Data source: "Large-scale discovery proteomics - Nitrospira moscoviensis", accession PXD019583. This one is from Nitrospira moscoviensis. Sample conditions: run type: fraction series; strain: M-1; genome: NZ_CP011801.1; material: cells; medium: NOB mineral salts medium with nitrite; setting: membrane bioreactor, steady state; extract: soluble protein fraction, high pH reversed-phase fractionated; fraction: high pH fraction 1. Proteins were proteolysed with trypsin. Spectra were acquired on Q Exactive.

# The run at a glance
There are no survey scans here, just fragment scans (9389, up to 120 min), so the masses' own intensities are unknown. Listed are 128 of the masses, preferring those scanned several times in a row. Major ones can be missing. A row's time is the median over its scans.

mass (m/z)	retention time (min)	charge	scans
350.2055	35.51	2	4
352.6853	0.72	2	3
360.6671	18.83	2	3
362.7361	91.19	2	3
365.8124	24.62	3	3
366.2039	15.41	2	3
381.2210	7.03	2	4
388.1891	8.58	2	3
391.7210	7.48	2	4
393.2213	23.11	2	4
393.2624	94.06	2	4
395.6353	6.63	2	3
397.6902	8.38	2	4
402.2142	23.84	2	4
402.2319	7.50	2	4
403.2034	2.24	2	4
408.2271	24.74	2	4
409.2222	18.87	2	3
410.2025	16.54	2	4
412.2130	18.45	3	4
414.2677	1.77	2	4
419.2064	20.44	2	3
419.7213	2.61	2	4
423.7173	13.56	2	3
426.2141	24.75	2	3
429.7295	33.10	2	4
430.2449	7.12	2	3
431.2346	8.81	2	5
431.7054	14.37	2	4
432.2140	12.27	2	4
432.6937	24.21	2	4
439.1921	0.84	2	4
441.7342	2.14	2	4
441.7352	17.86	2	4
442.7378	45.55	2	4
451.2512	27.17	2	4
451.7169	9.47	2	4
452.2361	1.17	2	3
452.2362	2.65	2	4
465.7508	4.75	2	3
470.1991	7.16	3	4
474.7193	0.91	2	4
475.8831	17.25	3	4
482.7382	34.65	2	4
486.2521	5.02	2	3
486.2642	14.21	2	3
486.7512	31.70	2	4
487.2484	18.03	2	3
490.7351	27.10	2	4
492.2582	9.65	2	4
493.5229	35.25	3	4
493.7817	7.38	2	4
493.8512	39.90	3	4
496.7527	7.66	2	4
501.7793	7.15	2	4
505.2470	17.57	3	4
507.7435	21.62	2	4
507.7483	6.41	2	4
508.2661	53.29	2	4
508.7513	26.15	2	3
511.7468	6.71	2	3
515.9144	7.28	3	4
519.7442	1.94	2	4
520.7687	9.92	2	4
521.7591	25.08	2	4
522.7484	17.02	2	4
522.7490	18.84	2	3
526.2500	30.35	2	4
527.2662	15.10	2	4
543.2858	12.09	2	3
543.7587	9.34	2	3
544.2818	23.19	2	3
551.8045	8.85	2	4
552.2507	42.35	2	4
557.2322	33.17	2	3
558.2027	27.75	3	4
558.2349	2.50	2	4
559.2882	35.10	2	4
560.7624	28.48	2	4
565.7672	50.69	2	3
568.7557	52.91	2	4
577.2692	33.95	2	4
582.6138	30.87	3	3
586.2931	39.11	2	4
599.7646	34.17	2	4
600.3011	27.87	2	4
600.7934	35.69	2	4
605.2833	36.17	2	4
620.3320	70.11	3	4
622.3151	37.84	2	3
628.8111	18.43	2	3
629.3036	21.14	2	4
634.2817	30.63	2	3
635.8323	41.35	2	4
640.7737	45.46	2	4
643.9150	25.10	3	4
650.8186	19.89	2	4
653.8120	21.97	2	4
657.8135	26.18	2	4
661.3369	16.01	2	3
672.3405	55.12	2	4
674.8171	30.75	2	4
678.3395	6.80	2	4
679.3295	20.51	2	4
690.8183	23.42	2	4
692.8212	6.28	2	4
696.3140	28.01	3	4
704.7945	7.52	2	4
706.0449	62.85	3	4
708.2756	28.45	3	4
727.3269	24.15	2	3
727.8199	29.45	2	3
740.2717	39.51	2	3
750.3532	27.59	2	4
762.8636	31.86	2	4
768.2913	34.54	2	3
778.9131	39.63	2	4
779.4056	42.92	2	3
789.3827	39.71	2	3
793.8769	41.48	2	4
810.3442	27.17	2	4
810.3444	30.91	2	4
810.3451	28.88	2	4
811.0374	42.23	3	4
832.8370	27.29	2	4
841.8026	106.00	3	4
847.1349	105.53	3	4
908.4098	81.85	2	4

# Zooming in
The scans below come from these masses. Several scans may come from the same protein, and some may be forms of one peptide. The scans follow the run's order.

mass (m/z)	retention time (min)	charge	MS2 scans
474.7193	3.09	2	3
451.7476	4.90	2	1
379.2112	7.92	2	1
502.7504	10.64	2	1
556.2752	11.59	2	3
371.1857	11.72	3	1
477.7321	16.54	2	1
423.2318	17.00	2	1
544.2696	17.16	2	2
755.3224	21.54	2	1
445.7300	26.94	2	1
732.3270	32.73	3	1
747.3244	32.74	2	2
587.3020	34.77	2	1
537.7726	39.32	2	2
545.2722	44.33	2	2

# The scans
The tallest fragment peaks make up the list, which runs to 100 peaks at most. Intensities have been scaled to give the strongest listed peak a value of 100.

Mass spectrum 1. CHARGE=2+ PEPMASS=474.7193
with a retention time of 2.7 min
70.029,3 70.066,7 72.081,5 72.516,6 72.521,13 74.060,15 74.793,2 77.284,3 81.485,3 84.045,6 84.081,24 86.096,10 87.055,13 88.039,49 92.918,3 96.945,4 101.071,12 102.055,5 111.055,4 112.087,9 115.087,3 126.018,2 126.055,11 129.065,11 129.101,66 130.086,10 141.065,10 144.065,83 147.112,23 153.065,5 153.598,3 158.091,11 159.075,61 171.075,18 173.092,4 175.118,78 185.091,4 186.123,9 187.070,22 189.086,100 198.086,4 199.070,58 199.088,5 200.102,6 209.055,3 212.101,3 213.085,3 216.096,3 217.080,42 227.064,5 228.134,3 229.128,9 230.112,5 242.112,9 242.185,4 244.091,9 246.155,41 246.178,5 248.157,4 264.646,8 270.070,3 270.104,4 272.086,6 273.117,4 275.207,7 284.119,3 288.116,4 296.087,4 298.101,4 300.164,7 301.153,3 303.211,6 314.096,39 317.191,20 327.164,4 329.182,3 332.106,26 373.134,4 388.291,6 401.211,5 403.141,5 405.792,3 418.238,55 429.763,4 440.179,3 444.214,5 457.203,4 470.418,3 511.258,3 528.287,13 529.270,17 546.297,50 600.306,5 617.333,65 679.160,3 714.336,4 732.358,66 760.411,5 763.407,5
Peak labels: 175.118: y1, 246.155: y2, 317.191: y3, 418.238: y4, 546.297: y5, 617.333: y6, 732.358: y7, 217.080: b2, 332.106: b3, 403.141: b4, 158.091: y1-NH3, 229.128: y2-NH3, 300.164: y3-NH3, 401.211: y4-NH3, 528.287: y5-H2O, 529.270: y5-NH3, 264.646: y5-H2O(2+), 600.306: y6-NH3, 199.070: b2-H2O, 314.096: b3-H2O, 88.039: a1, 189.086: a2, 159.075: int(DA-CO), 173.092: int(TA), 187.070: int(DA), 200.102: int(AQ), 212.101: int(QT-H2O), 230.112: int(QT), 270.104: int(TDA-H2O), 288.116: int(TDA), 74.060: immonium T, 84.045: immonium Q-NH3, 101.071: immonium Q, 112.087: immonium R-NH3
ID: DTDAQTAAR (99%)

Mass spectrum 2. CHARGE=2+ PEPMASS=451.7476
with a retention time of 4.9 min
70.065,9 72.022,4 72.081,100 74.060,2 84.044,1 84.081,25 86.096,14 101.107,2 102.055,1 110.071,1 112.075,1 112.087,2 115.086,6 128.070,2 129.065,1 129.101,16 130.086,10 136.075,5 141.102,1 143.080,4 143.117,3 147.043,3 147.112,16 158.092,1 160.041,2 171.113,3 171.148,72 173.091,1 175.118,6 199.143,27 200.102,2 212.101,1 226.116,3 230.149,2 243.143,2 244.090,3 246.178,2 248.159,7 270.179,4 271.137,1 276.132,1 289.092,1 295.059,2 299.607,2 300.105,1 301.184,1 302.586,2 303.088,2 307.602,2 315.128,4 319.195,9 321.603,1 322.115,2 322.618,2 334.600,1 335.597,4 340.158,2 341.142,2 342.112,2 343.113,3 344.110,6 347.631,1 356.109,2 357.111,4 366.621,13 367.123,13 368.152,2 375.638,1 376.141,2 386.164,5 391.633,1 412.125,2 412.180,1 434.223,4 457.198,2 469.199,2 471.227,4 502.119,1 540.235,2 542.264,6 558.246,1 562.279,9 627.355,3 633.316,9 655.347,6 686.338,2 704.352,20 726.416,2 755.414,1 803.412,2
Peak labels: 147.112: y1, 248.159: y2, 319.195: y3, 434.223: y4, 562.279: y6, 633.316: y7, 704.352: y8, 803.412: y9, 199.143: b2, 270.179: b3, 129.101: y1-H2O, 130.086: y1-NH3, 230.149: y2-H2O, 301.184: y3-H2O, 686.338: y8-H2O, 171.148: a2, 115.086: int(AA-CO), 129.065: int(AG), 143.080: int(AA), 143.117: int(VA-CO), 171.113: int(VA), 173.091: int(AT), 200.102: int(AAG), 244.090: int(GAD), 271.137: int(AAGA), 315.128: int(AGAD), 72.081: immonium V, 74.060: immonium T, 84.081: immonium K-NH3, 101.107: immonium K
ID: VVAAGADATK (99%)

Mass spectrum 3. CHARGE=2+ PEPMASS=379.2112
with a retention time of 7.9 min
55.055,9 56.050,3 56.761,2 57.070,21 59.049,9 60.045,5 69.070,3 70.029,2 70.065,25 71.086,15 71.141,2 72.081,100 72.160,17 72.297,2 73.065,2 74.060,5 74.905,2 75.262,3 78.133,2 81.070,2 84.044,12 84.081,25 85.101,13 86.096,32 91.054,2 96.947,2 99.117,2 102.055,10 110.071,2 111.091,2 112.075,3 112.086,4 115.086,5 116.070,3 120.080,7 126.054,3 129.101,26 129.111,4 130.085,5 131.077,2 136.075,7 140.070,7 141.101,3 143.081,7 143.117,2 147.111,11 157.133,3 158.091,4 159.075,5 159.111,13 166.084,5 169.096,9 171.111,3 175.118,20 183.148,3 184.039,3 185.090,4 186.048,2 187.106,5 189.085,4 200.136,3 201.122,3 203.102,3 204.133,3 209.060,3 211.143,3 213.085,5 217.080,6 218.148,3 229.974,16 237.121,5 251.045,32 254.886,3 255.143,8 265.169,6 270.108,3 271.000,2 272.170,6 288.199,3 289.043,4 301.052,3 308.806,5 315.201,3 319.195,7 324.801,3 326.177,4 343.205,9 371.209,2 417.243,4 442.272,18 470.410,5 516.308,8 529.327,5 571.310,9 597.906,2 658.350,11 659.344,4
Peak labels: 175.118: y1, 272.170: y2, 343.205: y3, 442.272: y4, 571.310: y5, 658.350: y6, 187.106: b2, 158.091: y1-NH3, 255.143: y2-NH3, 326.177: y3-NH3, 169.096: b2-H2O, 159.111: a2, 60.045: immonium S, 70.065: immonium P, 72.081: immonium V, 84.044: immonium E-H2O, 102.055: immonium E, 112.086: immonium R-NH3, 129.111: immonium R
ID: VSEVAPR (99%)

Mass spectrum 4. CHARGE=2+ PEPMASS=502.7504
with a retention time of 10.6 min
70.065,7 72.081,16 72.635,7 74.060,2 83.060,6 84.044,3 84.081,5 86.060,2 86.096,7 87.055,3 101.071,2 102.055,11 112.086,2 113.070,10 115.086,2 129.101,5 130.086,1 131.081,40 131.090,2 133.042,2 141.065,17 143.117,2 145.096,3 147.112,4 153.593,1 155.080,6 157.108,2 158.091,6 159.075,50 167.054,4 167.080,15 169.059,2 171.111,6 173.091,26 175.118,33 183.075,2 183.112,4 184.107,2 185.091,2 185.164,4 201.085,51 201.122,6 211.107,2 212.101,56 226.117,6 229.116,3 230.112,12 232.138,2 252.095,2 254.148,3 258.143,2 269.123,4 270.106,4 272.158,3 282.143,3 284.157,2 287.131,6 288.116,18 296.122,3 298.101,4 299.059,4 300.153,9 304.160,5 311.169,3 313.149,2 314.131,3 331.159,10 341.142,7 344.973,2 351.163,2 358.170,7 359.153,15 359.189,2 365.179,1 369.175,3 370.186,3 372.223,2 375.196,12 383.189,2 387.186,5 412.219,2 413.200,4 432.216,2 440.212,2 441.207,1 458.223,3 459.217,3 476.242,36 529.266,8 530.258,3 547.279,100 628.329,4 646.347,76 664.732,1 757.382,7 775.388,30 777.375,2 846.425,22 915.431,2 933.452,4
Peak labels: 175.118: y1, 304.160: y2, 375.196: y3, 476.242: y4, 547.279: y5, 646.347: y6, 775.388: y7, 846.425: y8, 933.452: y9, 159.075: b2, 230.112: b3, 359.153: b4, 458.223: b5, 157.108: y1-H2O, 158.091: y1-NH3, 287.131: y2-NH3, 358.170: y3-NH3, 459.217: y4-NH3, 530.258: y5-NH3, 757.382: y7-H2O, 141.065: b2-H2O, 212.101: b3-H2O, 341.142: b4-H2O, 440.212: b5-H2O, 131.081: a2, 331.159: a4, 143.117: int(VA-CO), 145.096: int(AT-CO), 155.080: int(AT-H2O), 171.111: int(VA), 173.091: int(AT), 183.075: int(AE-H2O), 201.085: int(AE), 201.122: int(EV-CO), 211.107: int(EV-H2O), 229.116: int(EV), 254.148: int(VAT-H2O), 270.106: int(SAE-H2O), 272.158: int(VAT), 282.143: int(AEV-H2O), 288.116: int(SAE), 300.153: int(AEV), 387.186: int(SAEV), 72.081: immonium V, 74.060: immonium T, 84.044: immonium E-H2O, 102.055: immonium E, 112.086: immonium R-NH3
ID: ASAEVATAER (99%)

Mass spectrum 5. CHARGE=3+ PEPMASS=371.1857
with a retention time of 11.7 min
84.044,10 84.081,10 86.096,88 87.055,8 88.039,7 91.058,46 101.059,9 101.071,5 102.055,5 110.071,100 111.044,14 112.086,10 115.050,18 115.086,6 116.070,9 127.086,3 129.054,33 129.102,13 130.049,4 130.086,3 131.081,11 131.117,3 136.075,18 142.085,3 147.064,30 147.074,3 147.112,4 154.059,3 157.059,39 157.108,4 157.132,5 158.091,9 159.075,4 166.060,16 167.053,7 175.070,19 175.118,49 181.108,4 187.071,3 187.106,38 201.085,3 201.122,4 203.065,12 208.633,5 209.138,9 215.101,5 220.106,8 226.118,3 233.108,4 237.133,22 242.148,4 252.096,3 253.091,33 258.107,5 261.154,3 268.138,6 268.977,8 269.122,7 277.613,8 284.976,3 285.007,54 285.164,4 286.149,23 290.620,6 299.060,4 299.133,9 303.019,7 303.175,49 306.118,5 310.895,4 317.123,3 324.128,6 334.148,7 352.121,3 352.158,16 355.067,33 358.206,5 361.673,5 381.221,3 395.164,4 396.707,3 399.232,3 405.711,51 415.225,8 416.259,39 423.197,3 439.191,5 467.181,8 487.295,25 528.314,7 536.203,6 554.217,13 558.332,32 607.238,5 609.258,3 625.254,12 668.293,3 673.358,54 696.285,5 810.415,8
Peak labels: 175.118: y1, 303.175: y2, 416.259: y3, 208.633: y3(2+), 487.295: y4, 558.332: y5, 673.358: y6, 810.415: y7, 405.711: y7(2+), 203.065: b2, 439.191: b4, 554.217: b5, 277.613: b5(2+), 625.254: b6, 696.285: b7, 157.108: y1-H2O, 158.091: y1-NH3, 285.164: y2-H2O, 286.149: y2-NH3, 399.232: y3-NH3, 396.707: y7-H2O(2+), 536.203: b5-H2O, 607.238: b6-H2O, 175.070: a2, 668.293: a7, 159.075: int(DA-CO), 187.071: int(DA), 187.106: int(DV-CO), 209.138: int(VH-CO), 215.101: int(DV), 237.133: int(VH), 242.148: int(LQ), 253.091: int(HD), 258.107: int(DAA), 324.128: int(HDA), 352.158: int(DVH), 395.164: int(HDAA), 423.197: int(VHDA), 84.044: immonium Q-NH3, 86.096: immonium L/I, 88.039: immonium D, 101.071: immonium Q, 110.071: immonium H, 112.086: immonium R-NH3
ID: SDVHDAALQR (99%)

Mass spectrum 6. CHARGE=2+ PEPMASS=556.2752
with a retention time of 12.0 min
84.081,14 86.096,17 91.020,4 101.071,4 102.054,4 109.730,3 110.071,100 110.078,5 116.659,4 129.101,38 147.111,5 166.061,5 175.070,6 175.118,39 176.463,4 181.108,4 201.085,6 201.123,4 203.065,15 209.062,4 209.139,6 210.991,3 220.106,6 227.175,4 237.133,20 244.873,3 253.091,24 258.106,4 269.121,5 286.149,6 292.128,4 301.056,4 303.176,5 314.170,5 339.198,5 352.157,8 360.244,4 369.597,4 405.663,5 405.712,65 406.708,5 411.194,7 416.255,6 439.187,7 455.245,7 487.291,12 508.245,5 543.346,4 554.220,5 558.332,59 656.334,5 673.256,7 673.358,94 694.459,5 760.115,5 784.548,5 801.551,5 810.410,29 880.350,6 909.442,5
Same neutral mass as scan 5, at another charge and at about the same time. The peaks in common include scan 5's y1, y2, y3, y4, y5, y6, y7 and y7(2+).
Peak labels: 175.118: y1, 303.176: y2, 416.255: y3, 487.291: y4, 558.332: y5, 673.358: y6, 810.410: y7, 405.712: y7(2+), 455.245: y8(2+), 203.065: b2, 439.187: b4, 554.220: b5, 286.149: y2-NH3, 656.334: y6-NH3, 175.070: a2, 411.194: a4, 209.139: int(VH-CO), 237.133: int(VH), 253.091: int(HD), 258.106: int(DAA), 352.157: int(DVH), 86.096: immonium L/I, 101.071: immonium Q, 110.071: immonium H
ID: SDVHDAALQR (99%)

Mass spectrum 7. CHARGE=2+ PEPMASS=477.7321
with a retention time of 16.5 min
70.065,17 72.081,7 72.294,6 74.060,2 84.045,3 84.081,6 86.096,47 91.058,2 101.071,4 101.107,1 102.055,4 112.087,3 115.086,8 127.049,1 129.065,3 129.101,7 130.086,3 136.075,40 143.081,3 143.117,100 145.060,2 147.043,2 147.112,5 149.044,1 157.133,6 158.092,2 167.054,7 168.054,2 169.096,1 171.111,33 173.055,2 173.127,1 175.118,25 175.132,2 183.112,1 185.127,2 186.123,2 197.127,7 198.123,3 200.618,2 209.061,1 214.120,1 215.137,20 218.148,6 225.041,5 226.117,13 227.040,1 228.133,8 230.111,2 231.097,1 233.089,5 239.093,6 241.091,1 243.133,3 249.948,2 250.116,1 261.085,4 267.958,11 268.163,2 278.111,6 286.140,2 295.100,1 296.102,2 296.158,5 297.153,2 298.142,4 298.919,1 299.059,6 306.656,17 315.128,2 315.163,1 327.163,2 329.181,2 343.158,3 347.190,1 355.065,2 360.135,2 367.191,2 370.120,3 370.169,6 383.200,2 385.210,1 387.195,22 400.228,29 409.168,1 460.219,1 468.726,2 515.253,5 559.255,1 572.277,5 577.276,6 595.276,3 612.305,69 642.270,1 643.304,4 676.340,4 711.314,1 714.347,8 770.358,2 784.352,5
Peak labels: 175.118: y1, 387.195: y3, 515.253: y4, 612.305: y5, 306.656: y5(2+), 784.352: y7, 171.111: b2, 228.133: b3, 343.158: b4, 158.092: y1-NH3, 370.169: y3-NH3, 595.276: y5-NH3, 298.142: y5-NH3(2+), 143.117: a2, 315.163: a4, 468.726: precursor-H2O(2+), 145.060: int(GD-CO), 173.055: int(GD), 198.123: int(PQ-CO), 226.117: int(PQ), 70.065: immonium P, 84.045: immonium Q-NH3, 86.096: immonium L/I, 101.071: immonium Q, 112.087: immonium R-NH3
ID: GLGDPQPDR (99%)

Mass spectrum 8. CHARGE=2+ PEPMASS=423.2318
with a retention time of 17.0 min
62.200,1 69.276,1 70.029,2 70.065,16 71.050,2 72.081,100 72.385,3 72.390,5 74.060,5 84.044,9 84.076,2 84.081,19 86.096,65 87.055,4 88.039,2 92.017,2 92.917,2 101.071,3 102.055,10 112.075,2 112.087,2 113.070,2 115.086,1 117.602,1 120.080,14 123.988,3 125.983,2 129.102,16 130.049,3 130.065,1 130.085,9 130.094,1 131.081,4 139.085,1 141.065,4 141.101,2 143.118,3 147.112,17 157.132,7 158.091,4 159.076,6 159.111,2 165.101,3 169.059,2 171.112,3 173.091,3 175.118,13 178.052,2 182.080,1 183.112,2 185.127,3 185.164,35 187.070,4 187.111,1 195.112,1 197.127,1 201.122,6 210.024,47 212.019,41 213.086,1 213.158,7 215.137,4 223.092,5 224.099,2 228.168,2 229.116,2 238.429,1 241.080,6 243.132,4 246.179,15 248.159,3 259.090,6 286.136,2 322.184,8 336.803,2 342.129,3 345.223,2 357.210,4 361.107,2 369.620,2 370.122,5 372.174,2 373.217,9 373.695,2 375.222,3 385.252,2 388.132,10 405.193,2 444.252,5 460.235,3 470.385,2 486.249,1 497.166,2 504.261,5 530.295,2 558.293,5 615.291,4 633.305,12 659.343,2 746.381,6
Peak labels: 147.112: y1, 246.179: y2, 375.222: y3, 504.261: y4, 633.305: y5, 746.381: y6, 373.695: y6(2+), 213.158: b2, 129.102: y1-H2O, 130.085: y1-NH3, 228.168: y2-H2O, 357.210: y3-H2O, 486.249: y4-H2O, 615.291: y5-H2O, 185.164: a2, 201.122: int(EV-CO), 215.137: int(LE-CO), 229.116: int(EV), 241.080: int(EE-H2O), 243.132: int(LE), 259.090: int(EE), 370.122: int(EEE-H2O), 372.174: int(LEE), 388.132: int(EEE), 72.081: immonium V, 84.044: immonium E-H2O, 84.081: immonium K-NH3, 86.096: immonium L/I, 102.055: immonium E
ID: VLEEEVK (99%)

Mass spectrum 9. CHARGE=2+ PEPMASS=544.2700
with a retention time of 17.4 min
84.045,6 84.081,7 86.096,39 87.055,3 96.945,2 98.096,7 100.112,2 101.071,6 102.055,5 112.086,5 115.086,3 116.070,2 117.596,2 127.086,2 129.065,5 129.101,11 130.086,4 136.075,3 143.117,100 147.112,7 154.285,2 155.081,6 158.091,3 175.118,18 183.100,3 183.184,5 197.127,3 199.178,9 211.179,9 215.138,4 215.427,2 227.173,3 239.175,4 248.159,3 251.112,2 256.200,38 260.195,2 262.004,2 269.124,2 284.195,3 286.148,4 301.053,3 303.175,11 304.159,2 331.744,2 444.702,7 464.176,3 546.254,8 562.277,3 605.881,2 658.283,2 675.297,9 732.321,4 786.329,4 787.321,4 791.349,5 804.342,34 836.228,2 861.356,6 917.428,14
Peak labels: 175.118: y1, 303.175: y3, 675.297: y6, 804.342: y7, 861.356: y8, 227.173: b2, 284.195: b3, 158.091: y1-NH3, 286.148: y3-NH3, 786.329: y7-H2O, 787.321: y7-NH3, 199.178: a2, 256.200: a3, 84.045: immonium E-H2O, 86.096: immonium L/I, 101.071: immonium Q, 102.055: immonium E, 112.086: immonium R-NH3
ID: LLGEQDEAGR (98%)

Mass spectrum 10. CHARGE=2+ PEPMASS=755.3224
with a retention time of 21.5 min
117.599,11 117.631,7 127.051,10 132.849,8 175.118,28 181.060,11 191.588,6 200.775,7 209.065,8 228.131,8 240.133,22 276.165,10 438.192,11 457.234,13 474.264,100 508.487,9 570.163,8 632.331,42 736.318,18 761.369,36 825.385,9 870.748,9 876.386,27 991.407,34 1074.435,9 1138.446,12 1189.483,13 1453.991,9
Peak labels: 175.118: y1, 276.165: y2, 474.264: y4, 632.331: y6, 761.369: y7, 457.234: y4-NH3, 127.051: b2-H2O, 240.133: b3-H2O, 228.131: int(LN)
ID: GSLNM[Oxidation]DDEGTPTTR (90%)

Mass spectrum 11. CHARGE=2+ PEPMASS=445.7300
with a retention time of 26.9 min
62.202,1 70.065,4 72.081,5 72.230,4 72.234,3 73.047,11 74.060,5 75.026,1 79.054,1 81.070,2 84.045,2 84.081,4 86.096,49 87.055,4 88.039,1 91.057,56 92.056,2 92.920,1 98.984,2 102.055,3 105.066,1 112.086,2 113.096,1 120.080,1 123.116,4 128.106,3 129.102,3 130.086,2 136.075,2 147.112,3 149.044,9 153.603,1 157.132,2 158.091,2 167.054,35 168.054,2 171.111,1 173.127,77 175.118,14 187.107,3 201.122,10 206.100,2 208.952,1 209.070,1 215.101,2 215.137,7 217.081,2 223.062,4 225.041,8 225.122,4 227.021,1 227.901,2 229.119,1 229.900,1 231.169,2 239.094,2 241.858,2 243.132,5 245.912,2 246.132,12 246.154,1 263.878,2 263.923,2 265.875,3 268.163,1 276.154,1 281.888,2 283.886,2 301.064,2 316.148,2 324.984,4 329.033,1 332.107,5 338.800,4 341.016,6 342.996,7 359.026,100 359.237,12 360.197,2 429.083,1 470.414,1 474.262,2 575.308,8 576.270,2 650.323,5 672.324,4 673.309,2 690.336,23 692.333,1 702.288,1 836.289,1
Peak labels: 175.118: y1, 246.154: y2, 359.237: y3, 474.262: y4, 575.308: y5, 690.336: y6, 201.122: b2, 316.148: b3, 158.091: y1-NH3, 229.119: y4-NH3(2+), 672.324: y6-H2O, 673.309: y6-NH3, 173.127: a2, 332.107: int(DTD), 74.060: immonium T, 86.096: immonium L/I, 88.039: immonium D, 112.086: immonium R-NH3
ID: SIDTDLAR (99%)

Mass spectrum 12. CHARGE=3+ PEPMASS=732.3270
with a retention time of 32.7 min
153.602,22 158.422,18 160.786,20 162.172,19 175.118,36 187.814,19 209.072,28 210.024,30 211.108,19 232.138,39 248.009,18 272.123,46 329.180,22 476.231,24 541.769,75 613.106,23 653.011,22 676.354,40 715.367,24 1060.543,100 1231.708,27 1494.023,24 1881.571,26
Peak labels: none
ID: not identified

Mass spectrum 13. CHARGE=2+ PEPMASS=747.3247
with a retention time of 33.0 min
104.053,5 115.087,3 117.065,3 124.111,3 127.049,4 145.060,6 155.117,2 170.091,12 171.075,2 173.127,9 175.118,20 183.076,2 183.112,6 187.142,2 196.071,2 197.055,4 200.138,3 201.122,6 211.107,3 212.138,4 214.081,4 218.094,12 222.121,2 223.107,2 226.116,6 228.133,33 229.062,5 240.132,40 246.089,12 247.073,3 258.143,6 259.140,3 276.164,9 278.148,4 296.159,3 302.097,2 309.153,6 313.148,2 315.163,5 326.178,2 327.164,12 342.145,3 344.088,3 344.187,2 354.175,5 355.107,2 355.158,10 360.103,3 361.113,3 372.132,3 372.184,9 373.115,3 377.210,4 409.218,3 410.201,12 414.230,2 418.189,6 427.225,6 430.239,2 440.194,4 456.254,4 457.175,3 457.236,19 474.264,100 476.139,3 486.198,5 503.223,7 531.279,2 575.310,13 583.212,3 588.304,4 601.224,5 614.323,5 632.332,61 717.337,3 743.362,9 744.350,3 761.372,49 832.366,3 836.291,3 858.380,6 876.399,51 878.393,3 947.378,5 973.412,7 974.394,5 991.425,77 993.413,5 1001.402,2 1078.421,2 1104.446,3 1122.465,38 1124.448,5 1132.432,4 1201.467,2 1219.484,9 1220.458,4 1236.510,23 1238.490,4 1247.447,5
Compared with scan 10, this peptide measures about 16.00 Da lighter. Recurring here: scan 10's y1, y2, y4, y6 and y7.
Peak labels: 175.118: y1, 276.164: y2, 377.210: y3, 474.264: y4, 575.310: y5, 632.332: y6, 761.372: y7, 876.399: y8, 991.425: y9, 1122.465: y10, 1236.510: y11, 145.060: b2, 258.143: b3, 372.184: b4, 503.223: b5, 259.140: y2-NH3, 456.254: y4-H2O, 457.236: y4-NH3, 614.323: y6-H2O, 743.362: y7-H2O, 744.350: y7-NH3, 858.380: y8-H2O, 973.412: y9-H2O, 974.394: y9-NH3, 1104.446: y10-H2O, 1219.484: y11-NH3, 127.049: b2-H2O, 240.132: b3-H2O, 354.175: b4-H2O, 355.158: b4-NH3, 486.198: b5-NH3, 601.224: b6-NH3, 1201.467: b12-NH3, 117.065: a2, 344.187: a4, 173.127: int(SL-CO), 183.112: int(SL-H2O), 200.138: int(LN-CO), 201.122: int(SL), 218.094: int(NM-CO), 228.133: int(LN), 246.089: int(NM), 247.073: int(MD), 302.097: int(DEG), 315.163: int(SLN), 360.103: int(DDE), 361.113: int(NMD), 476.139: int(NMDD), 104.053: immonium M
ID: GSLNMDDEGTPTTR (99%)

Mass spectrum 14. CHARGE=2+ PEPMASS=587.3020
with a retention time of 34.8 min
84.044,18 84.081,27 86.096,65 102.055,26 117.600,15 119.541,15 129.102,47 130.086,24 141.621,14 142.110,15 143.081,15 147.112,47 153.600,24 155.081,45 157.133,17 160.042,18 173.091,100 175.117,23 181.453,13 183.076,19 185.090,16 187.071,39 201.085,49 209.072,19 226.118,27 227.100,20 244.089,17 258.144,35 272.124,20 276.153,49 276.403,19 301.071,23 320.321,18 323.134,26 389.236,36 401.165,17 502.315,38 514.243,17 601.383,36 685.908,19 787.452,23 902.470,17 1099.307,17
Peak labels: 147.112: y1, 276.153: y2, 389.236: y3, 502.315: y4, 601.383: y5, 787.452: y7, 902.470: y8, 201.085: b2, 272.124: b3, 129.102: y1-H2O, 130.086: y1-NH3, 258.144: y2-H2O, 183.076: b2-H2O, 102.055: a1, 173.091: a2, 143.081: int(AA), 187.071: int(AD), 244.089: int(ADG), 401.165: int(DGEV), 84.044: immonium E-H2O, 84.081: immonium K-NH3, 86.096: immonium L/I
ID: EAADGEVLIEK (99%)

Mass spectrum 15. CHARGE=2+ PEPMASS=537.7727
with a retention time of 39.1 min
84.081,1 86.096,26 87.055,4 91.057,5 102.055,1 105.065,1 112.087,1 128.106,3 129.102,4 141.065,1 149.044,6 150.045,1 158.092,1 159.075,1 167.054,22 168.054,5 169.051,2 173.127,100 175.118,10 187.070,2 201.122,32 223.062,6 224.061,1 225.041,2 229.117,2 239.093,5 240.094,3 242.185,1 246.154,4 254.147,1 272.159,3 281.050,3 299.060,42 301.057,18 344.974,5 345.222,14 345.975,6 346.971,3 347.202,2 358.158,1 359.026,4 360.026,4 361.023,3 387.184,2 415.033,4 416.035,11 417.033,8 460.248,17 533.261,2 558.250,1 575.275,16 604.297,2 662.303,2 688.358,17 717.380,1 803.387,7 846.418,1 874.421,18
Peak labels: 175.118: y1, 246.154: y2, 347.202: y3, 533.261: y5, 604.297: y6, 717.380: y7, 846.418: y8, 229.117: b2, 358.158: b3, 158.092: y1-NH3, 201.122: a2, 86.096: immonium L/I, 102.055: immonium E, 112.087: immonium R-NH3
ID: DLELAADTAR (99%)

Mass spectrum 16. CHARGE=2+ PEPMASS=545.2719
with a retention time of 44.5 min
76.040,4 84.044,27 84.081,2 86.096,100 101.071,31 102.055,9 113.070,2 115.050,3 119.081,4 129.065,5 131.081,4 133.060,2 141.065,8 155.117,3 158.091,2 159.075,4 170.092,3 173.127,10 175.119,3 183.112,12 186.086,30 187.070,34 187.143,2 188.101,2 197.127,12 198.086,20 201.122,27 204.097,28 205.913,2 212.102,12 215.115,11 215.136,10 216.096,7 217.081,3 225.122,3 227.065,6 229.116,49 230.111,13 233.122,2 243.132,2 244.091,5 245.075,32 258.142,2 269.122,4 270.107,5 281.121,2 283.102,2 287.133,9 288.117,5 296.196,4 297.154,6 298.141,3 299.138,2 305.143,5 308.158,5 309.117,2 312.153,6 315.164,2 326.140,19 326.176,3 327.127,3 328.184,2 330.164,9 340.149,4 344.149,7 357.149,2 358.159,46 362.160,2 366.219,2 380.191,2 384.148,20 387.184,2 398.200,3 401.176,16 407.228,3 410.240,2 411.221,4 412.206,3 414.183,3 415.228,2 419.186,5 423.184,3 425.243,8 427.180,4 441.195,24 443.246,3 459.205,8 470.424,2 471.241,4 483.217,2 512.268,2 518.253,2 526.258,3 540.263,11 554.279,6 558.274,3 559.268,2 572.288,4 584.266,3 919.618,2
Peak labels: 76.040: y1, 204.097: y2, 305.143: y3, 362.160: y4, 419.186: y5, 518.253: y6, 229.116: b2, 358.159: b3, 471.241: b4, 572.288: b5, 186.086: y2-H2O, 187.070: y2-NH3, 287.133: y3-H2O, 288.117: y3-NH3, 401.176: y5-H2O, 340.149: b3-H2O, 554.279: b5-H2O, 201.122: a2, 330.164: a3, 443.246: a4, 115.050: int(GG), 131.081: int(GT-CO), 141.065: int(GT-H2O), 159.075: int(GT), 187.143: int(IT-CO), 197.127: int(IT-H2O), 198.086: int(GGT-H2O), 212.102: int(TQ-H2O), 215.136: int(IT), 216.096: int(GGT), 217.081: int(DE-CO), 225.122: int(EI-H2O), 227.065: int(DE-H2O), 230.111: int(TQ), 243.132: int(EI), 245.075: int(DE), 258.142: int(TVG), 315.164: int(TVGG), 459.205: int(DEIT), 84.044: immonium E-H2O, 86.096: immonium L/I, 101.071: immonium Q, 102.055: immonium E
ID: IDEITVGGTQG (99%)

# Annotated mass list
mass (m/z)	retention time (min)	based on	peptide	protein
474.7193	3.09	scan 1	DTDAQTAAR	CBS domain-containing protein (A0A0K2GB69)
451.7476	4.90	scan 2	VVAAGADATK	CBS domain-containing protein (A0A0K2GB69)
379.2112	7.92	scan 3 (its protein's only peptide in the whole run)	VSEVAPR	Putative Cytochrome c-type protein (A0A0K2GGJ9) (rests on one peptide)
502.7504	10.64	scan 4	ASAEVATAER	tldD
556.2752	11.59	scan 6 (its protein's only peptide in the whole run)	SDVHDAALQR	Uncharacterized protein (A0A0K2GCW5) (rests on one peptide)
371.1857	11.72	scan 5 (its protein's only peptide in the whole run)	SDVHDAALQR	Uncharacterized protein (A0A0K2GCW5) (rests on one peptide)
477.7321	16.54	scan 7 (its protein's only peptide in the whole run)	GLGDPQPDR	Cytochrome c (A0A0K2GHM1) (rests on one peptide)
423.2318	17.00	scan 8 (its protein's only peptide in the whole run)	VLEEEVK	Uncharacterized protein (A0A0K2G707) (rests on one peptide)
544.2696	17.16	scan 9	LLGEQDEAGR	Tetratricopeptide repeat protein (A0A0K2GBB6)
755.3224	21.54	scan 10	GSLNM[Oxidation]DDEGTPTTR	tldD
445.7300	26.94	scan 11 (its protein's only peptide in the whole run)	SIDTDLAR	Transcriptional regulator (A0A0K2GH03) (rests on one peptide)
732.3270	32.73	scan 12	unassigned	-
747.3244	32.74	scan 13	GSLNMDDEGTPTTR	tldD
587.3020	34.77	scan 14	EAADGEVLIEK	Tetratricopeptide repeat protein (A0A0K2GBB6)
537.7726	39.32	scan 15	DLELAADTAR	tldD
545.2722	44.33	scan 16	IDEITVGGTQG	tldD

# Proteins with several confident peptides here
- Scans 1 and 2: 2 peptides of CBS domain-containing protein (NITMOv2_1775, A0A0K2GB69). These scans cover residues 20-28 and 59-68 of its 130 residues.
- Scans 4, 10, 13, 15 and 16: 4 peptides of Putative peptidase (tldD, A0A0K2GAC9). These scans cover residues 102-111, 141-150, 319-332 and 484-494 of its 494 residues.
- Scans 9 and 14: 2 peptides of Tetratricopeptide repeat protein (NITMOv2_1818, A0A0K2GBB6). These scans cover residues 414-424 and 456-465 of its 479 residues.